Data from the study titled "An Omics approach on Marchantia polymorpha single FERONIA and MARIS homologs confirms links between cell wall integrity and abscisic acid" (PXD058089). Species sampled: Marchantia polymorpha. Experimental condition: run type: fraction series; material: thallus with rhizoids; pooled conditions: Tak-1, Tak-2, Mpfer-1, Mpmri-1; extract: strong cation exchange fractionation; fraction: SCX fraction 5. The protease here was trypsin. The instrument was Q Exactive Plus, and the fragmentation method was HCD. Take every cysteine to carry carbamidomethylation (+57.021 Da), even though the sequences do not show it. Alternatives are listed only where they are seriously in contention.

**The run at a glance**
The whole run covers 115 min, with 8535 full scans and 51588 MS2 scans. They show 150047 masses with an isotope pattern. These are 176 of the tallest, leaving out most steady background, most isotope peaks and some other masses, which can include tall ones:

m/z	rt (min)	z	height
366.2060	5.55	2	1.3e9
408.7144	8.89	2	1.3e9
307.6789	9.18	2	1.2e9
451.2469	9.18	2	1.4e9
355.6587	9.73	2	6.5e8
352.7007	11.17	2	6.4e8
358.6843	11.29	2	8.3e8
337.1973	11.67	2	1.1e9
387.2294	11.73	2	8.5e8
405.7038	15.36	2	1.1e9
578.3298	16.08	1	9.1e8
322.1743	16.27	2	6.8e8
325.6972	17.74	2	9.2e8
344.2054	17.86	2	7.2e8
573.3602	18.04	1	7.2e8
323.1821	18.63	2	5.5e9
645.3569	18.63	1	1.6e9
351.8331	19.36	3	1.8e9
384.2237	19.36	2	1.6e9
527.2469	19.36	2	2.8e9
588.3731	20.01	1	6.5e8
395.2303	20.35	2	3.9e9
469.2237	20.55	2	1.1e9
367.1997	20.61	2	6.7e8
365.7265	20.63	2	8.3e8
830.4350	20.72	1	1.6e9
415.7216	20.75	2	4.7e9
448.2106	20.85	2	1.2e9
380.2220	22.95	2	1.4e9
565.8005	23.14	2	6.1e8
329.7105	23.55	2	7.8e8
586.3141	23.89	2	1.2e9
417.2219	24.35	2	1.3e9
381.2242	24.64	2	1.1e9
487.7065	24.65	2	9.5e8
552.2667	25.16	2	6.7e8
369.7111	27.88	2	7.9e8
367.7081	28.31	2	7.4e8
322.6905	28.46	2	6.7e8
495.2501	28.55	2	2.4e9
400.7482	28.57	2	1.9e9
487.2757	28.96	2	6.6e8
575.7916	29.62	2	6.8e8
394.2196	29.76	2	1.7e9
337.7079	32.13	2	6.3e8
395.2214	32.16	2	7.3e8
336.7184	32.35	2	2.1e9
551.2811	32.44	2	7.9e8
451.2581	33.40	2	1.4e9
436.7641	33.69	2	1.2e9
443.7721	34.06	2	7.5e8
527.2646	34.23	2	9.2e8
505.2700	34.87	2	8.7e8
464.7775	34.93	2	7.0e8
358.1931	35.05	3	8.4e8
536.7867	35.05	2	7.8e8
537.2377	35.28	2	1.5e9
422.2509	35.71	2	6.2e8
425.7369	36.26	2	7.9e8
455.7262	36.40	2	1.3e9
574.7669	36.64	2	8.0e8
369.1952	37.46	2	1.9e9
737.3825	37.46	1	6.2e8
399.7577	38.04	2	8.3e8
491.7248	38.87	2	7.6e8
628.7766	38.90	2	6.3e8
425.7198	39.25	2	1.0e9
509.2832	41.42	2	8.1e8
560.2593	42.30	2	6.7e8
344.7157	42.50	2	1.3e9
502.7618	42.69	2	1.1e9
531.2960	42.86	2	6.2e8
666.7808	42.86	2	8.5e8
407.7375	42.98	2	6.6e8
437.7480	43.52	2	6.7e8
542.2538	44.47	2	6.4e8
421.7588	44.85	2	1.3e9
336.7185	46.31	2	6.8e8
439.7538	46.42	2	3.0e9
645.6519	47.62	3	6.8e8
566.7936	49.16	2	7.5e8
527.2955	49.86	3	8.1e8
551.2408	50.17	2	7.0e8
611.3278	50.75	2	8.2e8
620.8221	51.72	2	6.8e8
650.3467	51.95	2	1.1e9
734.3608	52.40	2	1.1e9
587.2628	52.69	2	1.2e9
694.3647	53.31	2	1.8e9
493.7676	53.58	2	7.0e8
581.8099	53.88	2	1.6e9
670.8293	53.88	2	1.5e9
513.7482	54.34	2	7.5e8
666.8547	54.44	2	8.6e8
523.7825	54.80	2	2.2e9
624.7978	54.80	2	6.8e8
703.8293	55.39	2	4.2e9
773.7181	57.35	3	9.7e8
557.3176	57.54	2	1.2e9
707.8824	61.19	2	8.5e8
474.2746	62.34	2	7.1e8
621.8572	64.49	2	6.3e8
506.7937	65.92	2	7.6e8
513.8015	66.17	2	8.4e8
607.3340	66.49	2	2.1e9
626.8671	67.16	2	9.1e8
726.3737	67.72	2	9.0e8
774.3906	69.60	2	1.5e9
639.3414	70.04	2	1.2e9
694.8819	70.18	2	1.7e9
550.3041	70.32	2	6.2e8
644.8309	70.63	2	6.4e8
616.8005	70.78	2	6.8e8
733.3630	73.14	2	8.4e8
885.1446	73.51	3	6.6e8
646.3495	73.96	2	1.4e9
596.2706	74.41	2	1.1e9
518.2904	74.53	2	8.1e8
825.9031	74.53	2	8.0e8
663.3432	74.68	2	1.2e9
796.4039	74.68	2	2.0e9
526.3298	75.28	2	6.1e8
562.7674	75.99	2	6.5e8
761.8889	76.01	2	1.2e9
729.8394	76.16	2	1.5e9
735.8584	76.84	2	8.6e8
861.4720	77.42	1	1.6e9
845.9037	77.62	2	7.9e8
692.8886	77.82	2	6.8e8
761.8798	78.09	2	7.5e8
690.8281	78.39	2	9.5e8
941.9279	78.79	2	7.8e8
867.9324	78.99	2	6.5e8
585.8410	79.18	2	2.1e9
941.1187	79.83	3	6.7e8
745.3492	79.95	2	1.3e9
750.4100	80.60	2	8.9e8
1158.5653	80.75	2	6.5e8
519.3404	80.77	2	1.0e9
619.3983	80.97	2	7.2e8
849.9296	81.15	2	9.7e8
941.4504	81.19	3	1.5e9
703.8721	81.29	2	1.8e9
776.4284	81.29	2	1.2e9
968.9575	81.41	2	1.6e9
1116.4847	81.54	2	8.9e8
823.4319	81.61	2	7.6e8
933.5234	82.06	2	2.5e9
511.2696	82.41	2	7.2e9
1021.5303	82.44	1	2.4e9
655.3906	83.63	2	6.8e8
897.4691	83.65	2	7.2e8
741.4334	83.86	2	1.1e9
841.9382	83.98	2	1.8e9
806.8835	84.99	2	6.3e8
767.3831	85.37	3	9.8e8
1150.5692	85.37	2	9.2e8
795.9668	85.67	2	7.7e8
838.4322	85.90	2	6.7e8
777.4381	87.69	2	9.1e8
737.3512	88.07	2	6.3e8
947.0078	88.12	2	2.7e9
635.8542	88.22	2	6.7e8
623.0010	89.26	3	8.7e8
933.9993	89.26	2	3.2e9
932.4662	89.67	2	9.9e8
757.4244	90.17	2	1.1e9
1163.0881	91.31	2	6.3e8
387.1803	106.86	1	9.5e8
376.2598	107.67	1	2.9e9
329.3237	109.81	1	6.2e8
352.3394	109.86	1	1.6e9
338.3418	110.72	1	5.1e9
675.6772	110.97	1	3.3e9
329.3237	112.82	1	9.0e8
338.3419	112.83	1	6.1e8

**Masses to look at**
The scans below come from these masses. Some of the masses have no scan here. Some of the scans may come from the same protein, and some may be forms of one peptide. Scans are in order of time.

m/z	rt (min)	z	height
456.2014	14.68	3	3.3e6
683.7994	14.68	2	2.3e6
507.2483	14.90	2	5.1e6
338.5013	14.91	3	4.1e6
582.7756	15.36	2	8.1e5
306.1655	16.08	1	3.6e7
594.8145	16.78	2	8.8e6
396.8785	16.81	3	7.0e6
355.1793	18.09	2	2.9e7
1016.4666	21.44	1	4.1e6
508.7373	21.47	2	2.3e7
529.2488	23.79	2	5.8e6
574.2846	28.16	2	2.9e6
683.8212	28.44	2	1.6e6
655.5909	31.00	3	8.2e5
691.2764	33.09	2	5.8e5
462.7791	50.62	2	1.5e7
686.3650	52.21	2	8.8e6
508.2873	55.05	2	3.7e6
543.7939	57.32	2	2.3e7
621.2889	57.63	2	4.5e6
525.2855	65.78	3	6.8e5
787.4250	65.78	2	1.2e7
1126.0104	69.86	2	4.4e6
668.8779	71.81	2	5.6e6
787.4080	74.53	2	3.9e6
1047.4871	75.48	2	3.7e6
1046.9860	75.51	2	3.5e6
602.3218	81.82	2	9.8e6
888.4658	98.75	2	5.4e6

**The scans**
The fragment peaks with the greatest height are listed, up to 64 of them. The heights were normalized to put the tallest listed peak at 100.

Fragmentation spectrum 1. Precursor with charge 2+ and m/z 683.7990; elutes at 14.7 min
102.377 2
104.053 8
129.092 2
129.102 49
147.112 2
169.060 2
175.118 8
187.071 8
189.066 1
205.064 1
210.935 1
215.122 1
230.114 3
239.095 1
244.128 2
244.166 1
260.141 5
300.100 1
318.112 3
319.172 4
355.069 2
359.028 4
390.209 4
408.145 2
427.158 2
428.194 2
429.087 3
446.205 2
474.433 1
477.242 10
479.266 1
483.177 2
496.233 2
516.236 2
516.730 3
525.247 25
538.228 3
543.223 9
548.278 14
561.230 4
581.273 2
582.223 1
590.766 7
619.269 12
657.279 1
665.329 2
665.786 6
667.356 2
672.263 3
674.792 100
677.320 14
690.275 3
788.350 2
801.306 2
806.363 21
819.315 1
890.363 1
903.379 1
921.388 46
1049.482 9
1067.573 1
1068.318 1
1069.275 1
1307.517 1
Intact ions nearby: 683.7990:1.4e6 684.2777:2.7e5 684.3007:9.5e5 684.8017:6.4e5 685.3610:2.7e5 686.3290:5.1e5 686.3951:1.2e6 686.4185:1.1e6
Proposed sequence: EGMKDEEASAGSR (0.99)
Assignments:
immonium M 104.05
b2-18 169.06
y1 175.12
b2 187.07
internal ASA 230.11
internal KD 244.13
internal MK 260.14
b3-18 300.10
b3 318.11
y3 319.17
y4 390.21
b4-18 428.19
b4 446.21
y5 477.24
y10-18(2+) 516.24
y10-17(2+) 516.73
y10(2+) 525.25
b5-18 543.22
y6 548.28
b5 561.23
y11(2+) 590.77
y12(2+) 619.27
b6-18 672.26
p-18(2+) 674.79
y7 677.32
b6 690.28
y8-18 788.35
b7-18 801.31
y8 806.36
b7 819.32
b8 890.36
y9-18 903.38
y9 921.39
y10 1049.48

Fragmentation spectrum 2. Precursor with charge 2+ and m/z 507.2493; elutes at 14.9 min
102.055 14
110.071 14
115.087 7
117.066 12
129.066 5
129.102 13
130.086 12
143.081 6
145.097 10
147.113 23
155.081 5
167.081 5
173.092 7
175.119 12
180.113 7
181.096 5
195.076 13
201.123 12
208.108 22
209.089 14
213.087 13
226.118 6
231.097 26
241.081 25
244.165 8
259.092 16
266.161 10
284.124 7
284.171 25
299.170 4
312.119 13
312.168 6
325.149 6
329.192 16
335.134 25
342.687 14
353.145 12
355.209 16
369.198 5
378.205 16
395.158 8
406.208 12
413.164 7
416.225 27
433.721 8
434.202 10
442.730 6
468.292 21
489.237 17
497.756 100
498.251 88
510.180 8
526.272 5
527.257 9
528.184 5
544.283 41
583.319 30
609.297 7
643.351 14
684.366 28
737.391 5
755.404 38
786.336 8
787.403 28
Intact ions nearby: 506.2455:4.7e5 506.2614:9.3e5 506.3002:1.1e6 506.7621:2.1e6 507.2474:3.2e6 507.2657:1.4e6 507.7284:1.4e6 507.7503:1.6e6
Proposed sequence: EEATDLAHK (0.99)
Assignments:
a1 102.06
immonium H 110.07
y1-18 129.10
y1-17 130.09
internal AT-28 145.10
y1 147.11
internal AT-18 155.08
internal AT 173.09
a2 231.10
b2-18 241.08
b2 259.09
y2-18 266.16
y2 284.17
b3-18 312.12
y6(2+) 342.69
y3 355.21
y7-18(2+) 369.20
y7(2+) 378.21
b4-18 413.16
y8-18(2+) 433.72
y8(2+) 442.73
y4 468.29
y5 583.32
y6 684.37
y7-18 737.39
y7 755.40
Another precursor seems to contribute: QPGSVQSPGR/2 at m/z 506.76, with y1 175.12, b2 226.12, y3 329.19, y4 416.23, y5 544.28, y6 643.35, y8 787.40

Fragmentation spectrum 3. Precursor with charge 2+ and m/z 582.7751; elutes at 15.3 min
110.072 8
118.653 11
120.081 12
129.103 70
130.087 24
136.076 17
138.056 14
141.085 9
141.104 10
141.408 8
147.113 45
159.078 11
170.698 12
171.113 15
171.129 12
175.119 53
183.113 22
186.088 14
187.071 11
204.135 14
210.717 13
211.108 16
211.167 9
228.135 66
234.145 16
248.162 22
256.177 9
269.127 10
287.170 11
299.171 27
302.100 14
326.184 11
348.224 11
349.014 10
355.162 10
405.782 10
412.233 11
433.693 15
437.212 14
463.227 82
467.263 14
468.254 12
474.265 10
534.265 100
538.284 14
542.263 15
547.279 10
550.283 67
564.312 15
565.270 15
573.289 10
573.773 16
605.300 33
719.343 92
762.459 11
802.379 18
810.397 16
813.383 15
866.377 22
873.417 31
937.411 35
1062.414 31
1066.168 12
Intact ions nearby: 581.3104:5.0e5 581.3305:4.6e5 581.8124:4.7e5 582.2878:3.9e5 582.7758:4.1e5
Proposed sequence: LNAM(+15.99)NAAGSSGR (0.99)
Assignments:
y1 175.12
internal NA 186.09
b2-17 211.11
b2 228.14
b3 299.17
y9(2+) 433.69
y5 463.23
y6 534.27
p-18(2+) 573.77
y7 605.30
y8 719.34
y9-64 802.38
y9 866.38
y10-64 873.42
y10 937.41

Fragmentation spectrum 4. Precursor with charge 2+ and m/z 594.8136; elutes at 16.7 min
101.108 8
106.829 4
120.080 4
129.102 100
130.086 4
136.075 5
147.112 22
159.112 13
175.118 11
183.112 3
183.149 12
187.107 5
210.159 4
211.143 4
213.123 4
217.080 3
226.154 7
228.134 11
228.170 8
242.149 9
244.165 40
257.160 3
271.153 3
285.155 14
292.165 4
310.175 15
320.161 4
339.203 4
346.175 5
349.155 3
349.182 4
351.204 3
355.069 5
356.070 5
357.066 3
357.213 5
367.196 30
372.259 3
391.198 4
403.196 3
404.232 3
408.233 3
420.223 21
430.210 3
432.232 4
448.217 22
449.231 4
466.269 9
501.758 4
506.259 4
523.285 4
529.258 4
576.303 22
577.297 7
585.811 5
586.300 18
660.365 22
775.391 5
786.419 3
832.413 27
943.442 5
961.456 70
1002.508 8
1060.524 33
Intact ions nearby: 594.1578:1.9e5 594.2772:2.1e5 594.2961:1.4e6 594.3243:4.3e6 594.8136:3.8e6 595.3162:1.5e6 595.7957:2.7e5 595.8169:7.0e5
Proposed sequence: KVEGDGTVVER (0.99)
Assignments:
a1 101.11
y1 175.12
b2-18 210.16
b2-17 211.14
b2 228.17
b3-18 339.20
b3 357.21
b5 529.26
p-18(2+) 585.81
p-17(2+) 586.30
y6 660.37
y7 775.39
y8 832.41
y9-18 943.44
y9 961.46
y10 1060.52

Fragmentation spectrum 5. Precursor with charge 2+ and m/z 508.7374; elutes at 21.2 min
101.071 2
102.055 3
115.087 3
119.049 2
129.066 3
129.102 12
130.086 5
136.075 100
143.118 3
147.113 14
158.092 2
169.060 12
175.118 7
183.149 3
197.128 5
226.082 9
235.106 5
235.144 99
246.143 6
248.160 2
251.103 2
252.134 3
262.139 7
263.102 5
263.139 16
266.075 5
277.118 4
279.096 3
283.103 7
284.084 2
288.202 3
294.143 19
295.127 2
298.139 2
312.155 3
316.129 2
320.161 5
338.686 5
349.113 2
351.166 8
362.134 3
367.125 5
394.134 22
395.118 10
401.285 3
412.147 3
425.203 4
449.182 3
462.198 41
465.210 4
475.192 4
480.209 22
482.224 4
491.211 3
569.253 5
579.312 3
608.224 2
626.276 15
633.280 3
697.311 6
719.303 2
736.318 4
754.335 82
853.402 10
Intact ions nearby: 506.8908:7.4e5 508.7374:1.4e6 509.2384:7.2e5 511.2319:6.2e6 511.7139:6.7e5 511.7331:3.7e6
Proposed sequence: YVGAGSGYDK (0.99)
Assignments:
internal GA-28 101.07
internal GA 129.07
y1-18 129.10
y1-17 130.09
immonium Y 136.08
y1 147.11
a2 235.14
internal YD-28 251.10
y2 262.14
b2 263.14
internal YD 279.10
b3 320.16
y3 425.20
y4 482.22
y5 569.25
y6 626.28
y7 697.31
y8-18 736.32
y8 754.34
y9 853.40

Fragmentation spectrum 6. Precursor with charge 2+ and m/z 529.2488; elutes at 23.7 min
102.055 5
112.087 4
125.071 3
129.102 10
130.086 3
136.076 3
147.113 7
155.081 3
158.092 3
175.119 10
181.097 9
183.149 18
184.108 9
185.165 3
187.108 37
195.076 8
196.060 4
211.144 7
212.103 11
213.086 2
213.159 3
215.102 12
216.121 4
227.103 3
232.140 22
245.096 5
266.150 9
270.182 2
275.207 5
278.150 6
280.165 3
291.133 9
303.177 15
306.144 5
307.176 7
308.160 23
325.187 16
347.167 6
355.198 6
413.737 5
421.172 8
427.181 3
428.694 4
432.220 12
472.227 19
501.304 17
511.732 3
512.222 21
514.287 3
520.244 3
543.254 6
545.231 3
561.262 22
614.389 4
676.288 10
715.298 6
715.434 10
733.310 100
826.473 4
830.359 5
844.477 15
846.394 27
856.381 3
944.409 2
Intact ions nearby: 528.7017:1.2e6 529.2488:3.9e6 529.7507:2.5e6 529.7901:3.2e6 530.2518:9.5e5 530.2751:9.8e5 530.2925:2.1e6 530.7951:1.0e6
Proposed sequence: NPIGDEEGAR (0.99)
Assignments:
immonium E 102.06
immonium R-17 112.09
y1-17 158.09
y1 175.12
internal PI-28 183.15
a2 184.11
b2-17 195.08
internal PI 211.14
b2 212.10
y3 303.18
b3-18 307.18
b3-17 308.16
b3 325.19
y4 432.22
y9(2+) 472.23
p-18(2+) 520.24
y5-18 543.25
y5 561.26
y6 676.29
y7-18 715.30
y7 733.31
y8 846.39
Another precursor seems to contribute: DVETLPEKK/2 at m/z 529.79, with y1 147.11, b2 215.10, y2 275.21, y4 501.30, y5 614.39, y6 715.43, y7 844.48

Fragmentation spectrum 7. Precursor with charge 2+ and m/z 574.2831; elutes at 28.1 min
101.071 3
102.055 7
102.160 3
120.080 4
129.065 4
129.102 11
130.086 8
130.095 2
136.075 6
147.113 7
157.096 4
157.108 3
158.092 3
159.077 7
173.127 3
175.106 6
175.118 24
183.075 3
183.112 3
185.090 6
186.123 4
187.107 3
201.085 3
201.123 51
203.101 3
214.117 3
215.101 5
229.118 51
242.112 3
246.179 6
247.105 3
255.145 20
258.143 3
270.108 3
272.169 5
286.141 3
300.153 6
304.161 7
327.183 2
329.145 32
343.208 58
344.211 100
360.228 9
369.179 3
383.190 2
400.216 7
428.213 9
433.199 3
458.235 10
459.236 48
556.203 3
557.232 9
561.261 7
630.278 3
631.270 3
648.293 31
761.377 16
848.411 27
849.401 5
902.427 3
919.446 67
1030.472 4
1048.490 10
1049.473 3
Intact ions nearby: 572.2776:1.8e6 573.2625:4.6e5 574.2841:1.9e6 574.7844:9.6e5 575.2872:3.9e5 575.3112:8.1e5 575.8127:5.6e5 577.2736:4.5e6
Proposed sequence: VEASLSQEER (0.99)
Assignments:
immonium Q 101.07
immonium E 102.06
y1-18 157.11
y1-17 158.09
internal AS 159.08
y1 175.12
internal EA-18 183.08
internal EA 201.09
a2 201.12
b2 229.12
b3 300.15
y2 304.16
b4-18 369.18
y3 433.20
y4 561.26
y5-18 630.28
y5-17 631.27
y5 648.29
y6 761.38
y7 848.41
y8-17 902.43
y8 919.45
y9-18 1030.47
y9 1048.49

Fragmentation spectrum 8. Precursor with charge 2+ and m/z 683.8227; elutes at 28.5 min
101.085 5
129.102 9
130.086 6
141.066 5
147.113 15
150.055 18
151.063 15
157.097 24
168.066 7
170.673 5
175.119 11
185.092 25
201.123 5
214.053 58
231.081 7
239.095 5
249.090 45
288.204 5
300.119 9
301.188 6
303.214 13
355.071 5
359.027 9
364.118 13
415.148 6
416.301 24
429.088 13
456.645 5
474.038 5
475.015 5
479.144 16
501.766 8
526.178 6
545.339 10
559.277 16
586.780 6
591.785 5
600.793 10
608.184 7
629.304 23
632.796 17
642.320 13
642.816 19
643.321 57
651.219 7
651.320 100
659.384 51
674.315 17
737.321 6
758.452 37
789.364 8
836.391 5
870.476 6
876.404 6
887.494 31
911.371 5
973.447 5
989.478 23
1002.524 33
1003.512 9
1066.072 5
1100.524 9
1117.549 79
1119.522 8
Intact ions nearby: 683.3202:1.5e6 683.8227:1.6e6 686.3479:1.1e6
Proposed sequence: TM(+15.99)DDEVNELRK selected as M+1 (0.99)
Assignments:
y1-18 129.10
y1-17 130.09
y1 147.11
b2-64 185.09
b2-18 231.08
b2 249.09
b3-64 300.12
y2 303.21
b3 364.12
b4-64 415.15
y3 416.30
b4 479.14
y8(2+) 501.77
y4 545.34
y9(2+) 559.28
y10-64(2+) 600.79
b5 608.18
y10(2+) 632.80
p-64(2+) 651.32
y5 659.38
p-18(2+) 674.32
y6 758.45
y7-17 870.48
y7 887.49
y8 1002.52
y9-17 1100.52
y9 1117.55

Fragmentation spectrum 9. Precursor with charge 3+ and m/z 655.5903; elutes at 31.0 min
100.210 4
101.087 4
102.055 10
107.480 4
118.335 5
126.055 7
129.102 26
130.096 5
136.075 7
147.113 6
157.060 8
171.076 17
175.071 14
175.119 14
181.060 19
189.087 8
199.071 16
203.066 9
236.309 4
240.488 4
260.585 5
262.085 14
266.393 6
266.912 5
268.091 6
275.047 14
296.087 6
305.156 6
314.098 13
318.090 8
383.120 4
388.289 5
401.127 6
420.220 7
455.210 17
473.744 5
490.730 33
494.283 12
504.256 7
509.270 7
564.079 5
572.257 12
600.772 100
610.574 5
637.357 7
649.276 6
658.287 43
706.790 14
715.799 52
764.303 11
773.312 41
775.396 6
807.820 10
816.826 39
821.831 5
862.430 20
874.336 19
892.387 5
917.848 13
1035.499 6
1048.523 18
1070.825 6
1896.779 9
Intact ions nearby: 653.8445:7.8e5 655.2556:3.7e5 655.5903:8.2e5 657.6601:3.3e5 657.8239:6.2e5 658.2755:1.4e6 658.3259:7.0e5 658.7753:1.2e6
Proposed sequence: ESDSDDDGYAGQDDRYR selected as M+1 (0.99)
Assignments:
a1 102.06
immonium Y 136.08
internal SD-28 175.07
y1 175.12
a2 189.09
b2-18 199.07
internal SD 203.07
y4(2+) 305.16
b3-18 314.10
internal DSD 318.09
b4-18 401.13
y7(2+) 455.21
y8(2+) 490.73
y3 494.28
y9(2+) 572.26
y10(2+) 600.77
y11-18(2+) 649.28
y11(2+) 658.29
y12-18(2+) 706.79
y12(2+) 715.80
y13-18(2+) 764.30
y13(2+) 773.31
y14-18(2+) 807.82
y14(2+) 816.83
y15(2+) 874.34
y7-17 892.39
y16(2+) 917.85

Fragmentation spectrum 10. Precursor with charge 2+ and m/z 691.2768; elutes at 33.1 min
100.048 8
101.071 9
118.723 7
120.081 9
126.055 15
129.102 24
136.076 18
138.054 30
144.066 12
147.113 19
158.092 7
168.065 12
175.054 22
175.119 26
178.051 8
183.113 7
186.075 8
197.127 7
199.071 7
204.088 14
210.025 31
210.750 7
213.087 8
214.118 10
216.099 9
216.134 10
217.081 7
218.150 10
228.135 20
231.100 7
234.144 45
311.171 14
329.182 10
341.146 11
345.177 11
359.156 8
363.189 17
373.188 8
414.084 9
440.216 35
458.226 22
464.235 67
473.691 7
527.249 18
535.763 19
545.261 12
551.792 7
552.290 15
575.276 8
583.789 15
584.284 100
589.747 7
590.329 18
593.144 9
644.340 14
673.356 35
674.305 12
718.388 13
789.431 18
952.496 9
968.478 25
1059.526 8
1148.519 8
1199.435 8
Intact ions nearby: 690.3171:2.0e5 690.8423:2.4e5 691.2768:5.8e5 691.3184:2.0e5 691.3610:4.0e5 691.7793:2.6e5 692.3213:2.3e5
Proposed sequence: unidentified

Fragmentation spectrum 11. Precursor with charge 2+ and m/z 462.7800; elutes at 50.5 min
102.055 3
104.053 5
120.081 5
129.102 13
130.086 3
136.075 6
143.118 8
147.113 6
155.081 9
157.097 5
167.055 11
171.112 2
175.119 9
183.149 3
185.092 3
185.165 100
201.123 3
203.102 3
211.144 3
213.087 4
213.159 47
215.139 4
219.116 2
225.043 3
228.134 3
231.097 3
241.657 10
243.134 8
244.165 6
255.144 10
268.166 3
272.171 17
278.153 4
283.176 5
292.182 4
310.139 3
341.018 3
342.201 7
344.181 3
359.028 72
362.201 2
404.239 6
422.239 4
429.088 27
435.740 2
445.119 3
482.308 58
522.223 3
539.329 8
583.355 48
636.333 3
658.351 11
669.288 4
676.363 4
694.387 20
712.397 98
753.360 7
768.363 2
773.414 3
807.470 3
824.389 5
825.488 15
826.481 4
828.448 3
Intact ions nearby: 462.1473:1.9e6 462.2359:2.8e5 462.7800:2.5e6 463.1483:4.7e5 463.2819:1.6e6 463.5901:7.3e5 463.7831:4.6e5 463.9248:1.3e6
Proposed sequence: VLETPIPR (0.99)
Assignments:
immonium E 102.06
y1 175.12
internal PI-28 183.15
a2 185.17
internal ET-28 203.10
internal PI 211.14
internal ET-18 213.09
b2 213.16
internal LE-28 215.14
internal ET 231.10
y4(2+) 241.66
internal LE 243.13
y2-17 255.14
y2 272.17
y5-18(2+) 283.18
y5(2+) 292.18
b3 342.20
internal LET 344.18
y7-18(2+) 404.24
y4 482.31
y5 583.36
y6-18 694.39
y6 712.40
y7-18 807.47
y7 825.49

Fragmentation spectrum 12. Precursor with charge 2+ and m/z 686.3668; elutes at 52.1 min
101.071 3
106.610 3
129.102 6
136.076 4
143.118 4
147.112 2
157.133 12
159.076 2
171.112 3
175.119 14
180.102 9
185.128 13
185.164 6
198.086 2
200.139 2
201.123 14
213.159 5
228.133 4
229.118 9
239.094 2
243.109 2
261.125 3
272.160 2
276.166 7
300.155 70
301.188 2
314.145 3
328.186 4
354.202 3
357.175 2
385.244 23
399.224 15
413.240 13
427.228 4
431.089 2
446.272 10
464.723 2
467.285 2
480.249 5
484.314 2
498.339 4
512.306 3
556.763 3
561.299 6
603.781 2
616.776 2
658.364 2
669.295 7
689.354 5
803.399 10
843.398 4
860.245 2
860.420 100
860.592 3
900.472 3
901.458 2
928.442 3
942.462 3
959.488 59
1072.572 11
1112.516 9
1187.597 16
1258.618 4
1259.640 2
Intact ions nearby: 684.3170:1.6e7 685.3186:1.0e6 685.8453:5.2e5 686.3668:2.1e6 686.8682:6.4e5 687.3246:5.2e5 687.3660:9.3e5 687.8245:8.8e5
Proposed sequence: IADIVGNQDAVTR (0.99)
Assignments:
immonium Q 101.07
internal AV-28 143.12
a2 157.13
internal AV 171.11
y1 175.12
b2 185.13
internal IV-28 185.16
internal VT 201.12
internal IV 213.16
internal DI 229.12
internal NQ 243.11
a3 272.16
y2 276.17
b3 300.16
internal DIV 328.19
a4 385.24
internal ADIV 399.22
b4 413.24
y4 446.27
y9(2+) 480.25
a5 484.31
b5 512.31
y5 561.30
y6 689.35
y7 803.40
y8-17 843.40
y8 860.42
y9-17 942.46
y9 959.49
y10 1072.57
y11 1187.60

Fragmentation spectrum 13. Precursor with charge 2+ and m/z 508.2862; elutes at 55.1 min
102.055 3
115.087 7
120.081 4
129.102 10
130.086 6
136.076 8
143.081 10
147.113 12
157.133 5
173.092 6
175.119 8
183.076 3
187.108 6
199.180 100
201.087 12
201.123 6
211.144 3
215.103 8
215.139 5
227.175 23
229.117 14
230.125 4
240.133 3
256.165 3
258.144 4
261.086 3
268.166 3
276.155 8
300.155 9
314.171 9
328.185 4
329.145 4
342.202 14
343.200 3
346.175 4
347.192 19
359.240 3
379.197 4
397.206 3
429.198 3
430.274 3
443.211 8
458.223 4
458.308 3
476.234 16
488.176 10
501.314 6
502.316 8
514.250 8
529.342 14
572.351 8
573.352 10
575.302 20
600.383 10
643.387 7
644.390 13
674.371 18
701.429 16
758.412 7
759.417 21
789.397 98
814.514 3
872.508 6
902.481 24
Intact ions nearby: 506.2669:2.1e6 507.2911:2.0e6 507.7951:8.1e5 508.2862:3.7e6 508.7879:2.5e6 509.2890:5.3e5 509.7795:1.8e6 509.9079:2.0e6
Proposed sequence: LLDVVEAEK (0.99)
Assignments:
immonium E 102.06
y1-18 129.10
y1-17 130.09
y1 147.11
internal EA-28 173.09
internal EA-18 183.08
internal DV-28 187.11
a2 199.18
internal EA 201.09
internal LD-28 201.12
internal DV 215.10
b2 227.18
internal LD 229.12
y2-18 258.14
y2 276.16
internal VEA 300.16
internal DVV 314.17
internal LDV 328.19
b3 342.20
y3 347.19
internal VEAE 429.20
internal DVVE 443.21
y4-18 458.22
y4 476.23
y5 575.30
y6 674.37
y7 789.40
y8 902.48

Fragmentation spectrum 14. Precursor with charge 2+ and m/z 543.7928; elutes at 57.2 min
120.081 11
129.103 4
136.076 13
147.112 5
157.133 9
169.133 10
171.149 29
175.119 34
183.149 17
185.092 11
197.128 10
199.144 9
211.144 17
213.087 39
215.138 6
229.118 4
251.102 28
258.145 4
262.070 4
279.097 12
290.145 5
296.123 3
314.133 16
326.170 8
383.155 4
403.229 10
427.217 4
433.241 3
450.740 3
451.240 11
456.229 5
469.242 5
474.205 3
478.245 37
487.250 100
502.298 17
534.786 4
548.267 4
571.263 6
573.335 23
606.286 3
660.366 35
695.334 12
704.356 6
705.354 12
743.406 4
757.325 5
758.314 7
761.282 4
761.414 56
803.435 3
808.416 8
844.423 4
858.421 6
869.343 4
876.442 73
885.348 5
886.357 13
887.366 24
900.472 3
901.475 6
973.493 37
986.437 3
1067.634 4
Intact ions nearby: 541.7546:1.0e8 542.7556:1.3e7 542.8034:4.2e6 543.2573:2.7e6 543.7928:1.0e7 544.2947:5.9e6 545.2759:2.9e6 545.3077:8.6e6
Proposed sequence: LPDTSAVLDR (0.99)
Assignments:
y1 175.12
a2 183.15
internal PD-28 185.09
b2 211.14
internal PD 213.09
internal LD 229.12
internal SAV 258.15
y2 290.15
internal PDT-18 296.12
internal PDT 314.13
b3 326.17
y3 403.23
b4 427.22
y9-18(2+) 478.25
y9(2+) 487.25
y4 502.30
p-18(2+) 534.79
y5 573.34
y6 660.37
y7-18 743.41
y7 761.41
y8 876.44
y9 973.49

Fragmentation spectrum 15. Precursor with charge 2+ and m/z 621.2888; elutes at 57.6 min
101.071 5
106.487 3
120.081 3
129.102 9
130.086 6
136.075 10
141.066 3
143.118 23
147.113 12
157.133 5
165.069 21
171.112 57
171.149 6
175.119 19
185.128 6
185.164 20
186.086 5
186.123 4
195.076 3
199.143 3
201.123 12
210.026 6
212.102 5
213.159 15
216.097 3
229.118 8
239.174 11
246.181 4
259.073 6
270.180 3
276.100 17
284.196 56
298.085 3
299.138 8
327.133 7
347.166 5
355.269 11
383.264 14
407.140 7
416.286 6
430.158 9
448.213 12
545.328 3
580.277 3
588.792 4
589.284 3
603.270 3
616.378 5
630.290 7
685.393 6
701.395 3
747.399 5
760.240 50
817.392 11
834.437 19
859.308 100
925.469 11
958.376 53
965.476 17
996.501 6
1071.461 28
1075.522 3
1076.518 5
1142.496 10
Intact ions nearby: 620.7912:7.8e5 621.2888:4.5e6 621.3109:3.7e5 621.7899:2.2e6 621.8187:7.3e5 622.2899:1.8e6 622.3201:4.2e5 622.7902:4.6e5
Proposed sequence: M(+15.99)QMSMAEGLVK selected as M+1 (0.90)
Assignments:
immonium Q 101.07
y1-18 129.10
y1-17 130.09
y1 147.11
b2-64 212.10
y2 246.18
b2-17 259.07
b2 276.10
b3 407.14
y4 416.29
y5 545.33
p-64(2+) 588.79
y7 747.40
y8 834.44
y9 965.48
y10-18 1075.52
y10-17 1076.52

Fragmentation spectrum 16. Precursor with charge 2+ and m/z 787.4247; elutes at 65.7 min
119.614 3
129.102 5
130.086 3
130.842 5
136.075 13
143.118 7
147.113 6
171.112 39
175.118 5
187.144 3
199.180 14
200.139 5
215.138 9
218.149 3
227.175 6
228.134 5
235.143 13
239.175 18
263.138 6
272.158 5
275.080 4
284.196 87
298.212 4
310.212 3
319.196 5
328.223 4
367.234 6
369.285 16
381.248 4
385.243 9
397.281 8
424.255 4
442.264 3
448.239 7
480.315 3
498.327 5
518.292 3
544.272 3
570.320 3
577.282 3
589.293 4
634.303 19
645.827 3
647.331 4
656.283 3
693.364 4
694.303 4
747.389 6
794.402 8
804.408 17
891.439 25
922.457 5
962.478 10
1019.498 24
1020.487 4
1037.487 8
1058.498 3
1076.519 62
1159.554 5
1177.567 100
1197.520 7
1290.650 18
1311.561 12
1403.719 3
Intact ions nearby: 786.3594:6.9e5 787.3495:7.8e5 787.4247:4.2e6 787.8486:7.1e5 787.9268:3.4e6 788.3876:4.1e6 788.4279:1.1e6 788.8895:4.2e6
Proposed sequence: VALITGGASGIGEETAK (0.99)
Assignments:
y1-18 129.10
y1-17 130.09
a2 143.12
y1 147.11
b2 171.11
internal IT-28 187.14
internal LI-28 199.18
y2-18 200.14
internal IT 215.14
y2 218.15
internal LI 227.18
internal GIG 228.13
internal ITG 272.16
b3 284.20
internal ALI 298.21
internal LIT-18 310.21
y3 319.20
internal LIT 328.22
a4 369.29
internal LITG 385.24
b4 397.28
y4 448.24
b5-18 480.32
b5 498.33
y5 577.28
y13(2+) 589.29
y6 634.30
y14(2+) 645.83
y15-18(2+) 693.36
y7 747.39
y8 804.41
y9 891.44
y10 962.48
y11 1019.50
y12 1076.52
y13-18 1159.55
y13 1177.57
y14 1290.65

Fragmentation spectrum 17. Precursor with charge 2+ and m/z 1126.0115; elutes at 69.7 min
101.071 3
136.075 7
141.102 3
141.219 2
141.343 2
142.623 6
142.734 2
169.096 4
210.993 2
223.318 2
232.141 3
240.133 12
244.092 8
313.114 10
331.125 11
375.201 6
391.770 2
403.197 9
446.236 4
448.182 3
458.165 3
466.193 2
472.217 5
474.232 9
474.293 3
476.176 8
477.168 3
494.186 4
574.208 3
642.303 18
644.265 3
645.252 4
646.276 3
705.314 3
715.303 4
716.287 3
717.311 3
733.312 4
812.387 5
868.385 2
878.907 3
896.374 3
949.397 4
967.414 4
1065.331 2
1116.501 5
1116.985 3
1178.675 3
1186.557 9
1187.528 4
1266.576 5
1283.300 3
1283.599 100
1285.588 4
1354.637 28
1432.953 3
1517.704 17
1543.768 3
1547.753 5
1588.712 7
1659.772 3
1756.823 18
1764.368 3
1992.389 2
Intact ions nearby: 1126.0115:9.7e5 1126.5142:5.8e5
Proposed sequence: QDSYPAAYAPPYNGATSTYGR selected as M+1 (0.99)
Assignments:
a1 101.07
immonium Y 136.08
internal PA-28 141.10
internal PA 169.10
y2 232.14
internal PAA 240.13
b2 244.09
b3-18 313.11
b3 331.13
internal YPAA 403.20
a4 466.19
internal PPYN 472.22
internal PAAYA 474.23
b4-18 476.18
b4 494.19
b5-17 574.21
y12(2+) 642.30
b6-18 644.27
b6-17 645.25
a7 705.31
b7-18 715.30
b7-17 716.29
b7 733.31
y8 812.39
a8 868.39
y17(2+) 878.91
b8 896.37
b9-18 949.40
b9 967.41
p-18(2+) 1116.50
p-17(2+) 1116.99
y11 1186.56
y12-17 1266.58
y12 1283.60
y13 1354.64
y14 1517.70
y16 1659.77
y17 1756.82

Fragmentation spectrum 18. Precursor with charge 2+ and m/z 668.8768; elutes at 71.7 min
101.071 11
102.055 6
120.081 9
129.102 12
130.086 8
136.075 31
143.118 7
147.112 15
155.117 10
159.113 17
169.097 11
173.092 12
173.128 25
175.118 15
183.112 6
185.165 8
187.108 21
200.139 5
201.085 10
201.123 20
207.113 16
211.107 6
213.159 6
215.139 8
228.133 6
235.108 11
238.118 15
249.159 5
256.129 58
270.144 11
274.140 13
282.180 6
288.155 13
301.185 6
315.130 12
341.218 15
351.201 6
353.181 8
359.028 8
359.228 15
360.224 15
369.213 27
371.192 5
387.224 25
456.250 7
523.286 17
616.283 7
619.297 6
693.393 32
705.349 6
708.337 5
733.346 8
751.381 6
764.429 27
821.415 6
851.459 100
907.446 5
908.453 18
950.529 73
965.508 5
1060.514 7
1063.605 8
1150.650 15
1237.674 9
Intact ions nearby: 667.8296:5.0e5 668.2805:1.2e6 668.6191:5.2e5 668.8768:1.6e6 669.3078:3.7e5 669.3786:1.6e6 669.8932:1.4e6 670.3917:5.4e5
Proposed sequence: VSSIVSAGLYNVK (0.99)
Assignments:
y1-18 129.10
y1-17 130.09
immonium Y 136.08
y1 147.11
a2 159.11
b2-18 169.10
internal SI-28 173.13
internal SI-18 183.11
internal IV-28 185.17
b2 187.11
internal SI 201.12
internal IV 213.16
b3-18 256.13
internal SSI-18 270.14
b3 274.14
internal SSI 288.16
a4 359.23
y3 360.22
b4-18 369.21
b4 387.22
y4 523.29
y6 693.39
y7 764.43
y8 851.46
y9 950.53
y10 1063.61
y11 1150.65
y12 1237.67

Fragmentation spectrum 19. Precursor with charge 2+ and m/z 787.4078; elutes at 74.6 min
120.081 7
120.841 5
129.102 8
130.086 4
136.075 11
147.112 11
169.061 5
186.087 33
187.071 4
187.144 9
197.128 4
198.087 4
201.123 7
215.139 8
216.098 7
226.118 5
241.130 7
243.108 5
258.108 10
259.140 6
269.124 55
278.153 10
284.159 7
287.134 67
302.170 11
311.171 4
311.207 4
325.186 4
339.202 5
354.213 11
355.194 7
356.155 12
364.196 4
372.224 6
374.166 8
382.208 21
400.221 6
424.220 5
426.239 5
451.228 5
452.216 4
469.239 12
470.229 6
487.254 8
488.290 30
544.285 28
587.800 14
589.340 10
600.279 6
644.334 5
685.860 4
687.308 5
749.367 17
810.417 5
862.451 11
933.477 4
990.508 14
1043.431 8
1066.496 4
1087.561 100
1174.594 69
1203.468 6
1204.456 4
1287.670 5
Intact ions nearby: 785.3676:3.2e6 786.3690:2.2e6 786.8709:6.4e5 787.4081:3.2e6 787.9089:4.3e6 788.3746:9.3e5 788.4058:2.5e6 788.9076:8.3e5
Proposed sequence: ANTISPGAICTPIMK (0.99)
Assignments:
y1-18 129.10
y1-17 130.09
y1 147.11
b2-17 169.06
b2 186.09
internal TI-28 187.14
internal TI-18 197.13
internal NT-18 198.09
internal IS 201.12
internal TI 215.14
internal NT 216.10
internal PGA 226.12
a3 259.14
b3-18 269.12
y2 278.15
internal TIS-18 284.16
b3 287.13
internal TIS 302.17
internal PGAI 339.20
internal ISPG 355.19
a4 372.22
b4-18 382.21
b4 400.22
b5-18 469.24
b5-17 470.23
b5 487.25
y4 488.29
y10(2+) 544.29
y11(2+) 587.80
y5 589.34
internal PGAICT 600.28
y13-18(2+) 685.86
y6 749.37
y7 862.45
y9 990.51
y10 1087.56
y11 1174.59
y12 1287.67

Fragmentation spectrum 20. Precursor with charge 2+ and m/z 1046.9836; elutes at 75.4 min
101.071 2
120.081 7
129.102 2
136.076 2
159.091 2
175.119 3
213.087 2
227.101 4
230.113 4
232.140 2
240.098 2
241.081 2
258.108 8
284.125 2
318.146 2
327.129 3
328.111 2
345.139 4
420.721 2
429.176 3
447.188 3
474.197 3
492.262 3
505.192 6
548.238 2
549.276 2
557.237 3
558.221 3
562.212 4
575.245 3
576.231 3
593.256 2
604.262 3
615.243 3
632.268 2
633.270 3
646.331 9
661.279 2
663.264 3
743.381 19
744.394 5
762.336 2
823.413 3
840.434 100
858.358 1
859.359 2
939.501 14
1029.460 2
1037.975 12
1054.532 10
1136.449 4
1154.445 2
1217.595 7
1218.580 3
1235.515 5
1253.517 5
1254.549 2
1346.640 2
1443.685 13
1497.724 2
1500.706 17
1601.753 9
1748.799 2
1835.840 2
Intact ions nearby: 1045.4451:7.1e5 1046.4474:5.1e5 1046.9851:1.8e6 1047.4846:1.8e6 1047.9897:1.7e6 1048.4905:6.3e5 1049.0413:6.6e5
Proposed sequence: QESFTGPEYDVPPPGPYGR (0.99)
Assignments:
a1 101.07
immonium F 120.08
immonium Y 136.08
y1 175.12
internal PE 227.10
a2 230.11
y2 232.14
b2-18 240.10
b2-17 241.08
b2 258.11
internal GPE 284.13
internal GPY 318.15
b3-18 327.13
b3-17 328.11
b3 345.14
internal GPEY 447.19
b4-18 474.20
internal PEYD 505.19
y5 549.28
b5-18 575.25
b5-17 576.23
b5 593.26
internal PEYDV 604.26
b6-18 632.27
y6 646.33
y7 743.38
y8-17 823.41
y8 840.43
b8-18 858.36
y9 939.50
p-18(2+) 1037.98
y10 1054.53
b10-18 1136.45
y11 1217.60
b11-18 1235.52
b11 1253.52
y12 1346.64
y13 1443.69
y14 1500.71
y15 1601.75
y17 1835.84

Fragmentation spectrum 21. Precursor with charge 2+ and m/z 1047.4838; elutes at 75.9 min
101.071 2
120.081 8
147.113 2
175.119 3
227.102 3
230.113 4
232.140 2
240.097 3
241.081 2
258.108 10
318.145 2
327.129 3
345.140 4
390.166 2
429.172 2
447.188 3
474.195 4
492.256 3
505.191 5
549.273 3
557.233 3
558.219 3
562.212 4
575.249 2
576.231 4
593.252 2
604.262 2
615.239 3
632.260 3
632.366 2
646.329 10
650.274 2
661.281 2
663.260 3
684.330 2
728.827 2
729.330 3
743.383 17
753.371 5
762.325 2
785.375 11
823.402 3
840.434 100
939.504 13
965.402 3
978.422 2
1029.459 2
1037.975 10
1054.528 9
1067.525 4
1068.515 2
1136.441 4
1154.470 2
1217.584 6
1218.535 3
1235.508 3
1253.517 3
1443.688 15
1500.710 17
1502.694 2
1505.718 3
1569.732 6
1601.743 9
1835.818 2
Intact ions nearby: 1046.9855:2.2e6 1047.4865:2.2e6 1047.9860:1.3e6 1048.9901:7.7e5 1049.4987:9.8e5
Proposed sequence: QESFTGPEYDVPPPGPYGR selected as M+1 (0.99)
Assignments:
a1 101.07
immonium F 120.08
y1 175.12
internal PE 227.10
a2 230.11
y2 232.14
b2-18 240.10
b2-17 241.08
b2 258.11
internal GPY 318.15
b3-18 327.13
b3 345.14
internal PEY 390.17
internal GPEY 447.19
b4-18 474.20
y4 492.26
internal PEYD 505.19
y5 549.27
b5-18 575.25
b5-17 576.23
b5 593.25
internal PEYDV 604.26
b6-18 632.26
y6 646.33
b6 650.27
y7 743.38
y8-17 823.40
y8 840.43
y9 939.50
p-18(2+) 1037.98
y10 1054.53
b10-18 1136.44
b10 1154.47
y11 1217.58
b11-18 1235.51
y13 1443.69
y14 1500.71

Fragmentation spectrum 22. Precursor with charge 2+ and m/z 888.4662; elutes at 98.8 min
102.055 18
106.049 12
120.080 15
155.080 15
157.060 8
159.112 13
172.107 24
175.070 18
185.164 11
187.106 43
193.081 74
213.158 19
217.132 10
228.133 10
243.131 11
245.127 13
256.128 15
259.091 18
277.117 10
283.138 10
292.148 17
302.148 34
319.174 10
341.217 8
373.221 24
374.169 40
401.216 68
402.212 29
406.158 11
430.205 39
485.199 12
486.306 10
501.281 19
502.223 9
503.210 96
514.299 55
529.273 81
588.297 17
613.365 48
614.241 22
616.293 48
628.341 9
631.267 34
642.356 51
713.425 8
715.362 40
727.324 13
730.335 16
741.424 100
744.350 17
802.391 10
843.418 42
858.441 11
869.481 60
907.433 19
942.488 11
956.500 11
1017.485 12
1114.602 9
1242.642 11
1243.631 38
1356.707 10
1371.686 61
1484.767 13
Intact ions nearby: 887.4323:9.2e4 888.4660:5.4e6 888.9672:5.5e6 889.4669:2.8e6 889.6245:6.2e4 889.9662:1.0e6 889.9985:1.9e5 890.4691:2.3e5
Proposed sequence: GAPGFVIVQPFEEIVSS (0.99)
Assignments:
immonium E 102.06
y1 106.05
immonium F 120.08
y2-18 175.07
y2 193.08
b4 283.14
y3 292.15
internal PGF 302.15
internal IVQ 341.22
internal PFE 374.17
internal PGFV 401.22
a5 402.21
internal FEE 406.16
b5 430.21
a6 501.28
internal QPFE 502.22
internal PFEE 503.21
internal PGFVI 514.30
b6 529.27
internal PGFVIV 613.37
internal PFEEI 616.29
b7 642.36
a8 713.43
internal PFEEIV 715.36
b8 741.42
b9 869.48
y8 907.43
y9-18 1017.49
b12 1242.64
b13 1371.69
b14 1484.77

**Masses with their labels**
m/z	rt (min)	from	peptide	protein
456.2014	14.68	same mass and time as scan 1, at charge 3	EGMKDEEASAGSR	Letm1 RBD domain-containing protein (A0A176VCH6)
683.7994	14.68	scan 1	EGMKDEEASAGSR	Letm1 RBD domain-containing protein (A0A176VCH6)
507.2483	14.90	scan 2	EEATDLAHK	COR domain-containing protein (A0AAF6AUR5)
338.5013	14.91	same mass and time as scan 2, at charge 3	EEATDLAHK	COR domain-containing protein (A0AAF6AUR5)
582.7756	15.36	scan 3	LNAM(+15.99)NAAGSSGR	COR domain-containing protein (A0AAF6AUR5)
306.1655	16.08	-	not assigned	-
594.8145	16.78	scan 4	KVEGDGTVVER	Uncharacterized protein (A0A176VIS7)
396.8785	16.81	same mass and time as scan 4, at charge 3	KVEGDGTVVER	Uncharacterized protein (A0A176VIS7)
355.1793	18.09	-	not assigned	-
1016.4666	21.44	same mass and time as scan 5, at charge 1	YVGAGSGYDK	Uncharacterized protein (A0A176VIS7)
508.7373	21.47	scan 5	YVGAGSGYDK	Uncharacterized protein (A0A176VIS7)
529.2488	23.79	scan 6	NPIGDEEGAR	COR domain-containing protein (A0AAF6AUR5)
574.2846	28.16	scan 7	VEASLSQEER	Letm1 RBD domain-containing protein (A0A176VCH6)
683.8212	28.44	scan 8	TM(+15.99)DDEVNELRK selected as M+1	Letm1 RBD domain-containing protein (A0A176VCH6)
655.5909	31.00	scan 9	ESDSDDDGYAGQDDRYR selected as M+1	Uncharacterized protein (A0A176VIS7)
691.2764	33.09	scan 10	not assigned	-
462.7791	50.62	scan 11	VLETPIPR	Letm1 RBD domain-containing protein (A0A176VCH6)
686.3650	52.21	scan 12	IADIVGNQDAVTR	AAA+ ATPase domain-containing protein (A0A176WAJ0)
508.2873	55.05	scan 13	LLDVVEAEK	AAA+ ATPase domain-containing protein (A0A176WAJ0)
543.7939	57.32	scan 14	LPDTSAVLDR	Letm1 RBD domain-containing protein (A0A176VCH6)
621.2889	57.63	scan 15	M(+15.99)QMSMAEGLVK selected as M+1	Letm1 RBD domain-containing protein (A0A176VCH6)
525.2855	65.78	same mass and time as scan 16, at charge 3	VALITGGASGIGEETAK	Uncharacterized protein (A0A176VCY6)
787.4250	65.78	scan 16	VALITGGASGIGEETAK	Uncharacterized protein (A0A176VCY6)
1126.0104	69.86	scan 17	QDSYPAAYAPPYNGATSTYGR selected as M+1	Uncharacterized protein (A0A176VIS7)
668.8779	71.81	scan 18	VSSIVSAGLYNVK	Altered inheritance of mitochondria protein 24, mitochondrial (A0AAF6BA37)
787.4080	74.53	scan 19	ANTISPGAICTPIMK	Uncharacterized protein (A0A176VCY6)
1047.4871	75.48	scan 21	QESFTGPEYDVPPPGPYGR selected as M+1	Uncharacterized protein (A0A176VIS7)
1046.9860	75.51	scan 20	QESFTGPEYDVPPPGPYGR	Uncharacterized protein (A0A176VIS7)
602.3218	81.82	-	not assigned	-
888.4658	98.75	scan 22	GAPGFVIVQPFEEIVSS	Altered inheritance of mitochondria protein 24, mitochondrial (A0AAF6BA37)

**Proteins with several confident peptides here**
- Scans 1, 7, 8, 11, 14 and 15: 6 peptides of Letm1 RBD domain-containing protein (AXG93_1923s1750, A0A176VCH6). These scans cover residues 224-231, 336-345, 375-384, 500-510, 607-617 and 798-810 of its 877 residues.
- Scans 2, 3 and 6: 3 peptides of COR domain-containing protein (Mp_1g27080, A0AAF6AUR5). These scans cover residues 77-88, 201-209 and 351-360 of its 1638 residues.
- Scans 4, 5, 9, 17, 20 and 21: 5 peptides of Uncharacterized protein (AXG93_203s1140, A0A176VIS7). These scans cover residues 150-159, 168-184, 224-234 and 258-297 of its 315 residues.
- Scans 12 and 13: 2 peptides of AAA+ ATPase domain-containing protein (AXG93_4003s1340, A0A176WAJ0). These scans cover residues 26-38 and 181-189 of its 333 residues.
- Scans 16 and 19: 2 peptides of Uncharacterized protein (AXG93_592s1000, A0A176VCY6). These scans cover residues 18-34 and 189-203 of its 286 residues.
- Scans 18 and 22: 2 peptides of Altered inheritance of mitochondria protein 24, mitochondrial (Mp_4g15130, A0AAF6BA37). These scans cover residues 143-155 and 227-243 of its 243 residues.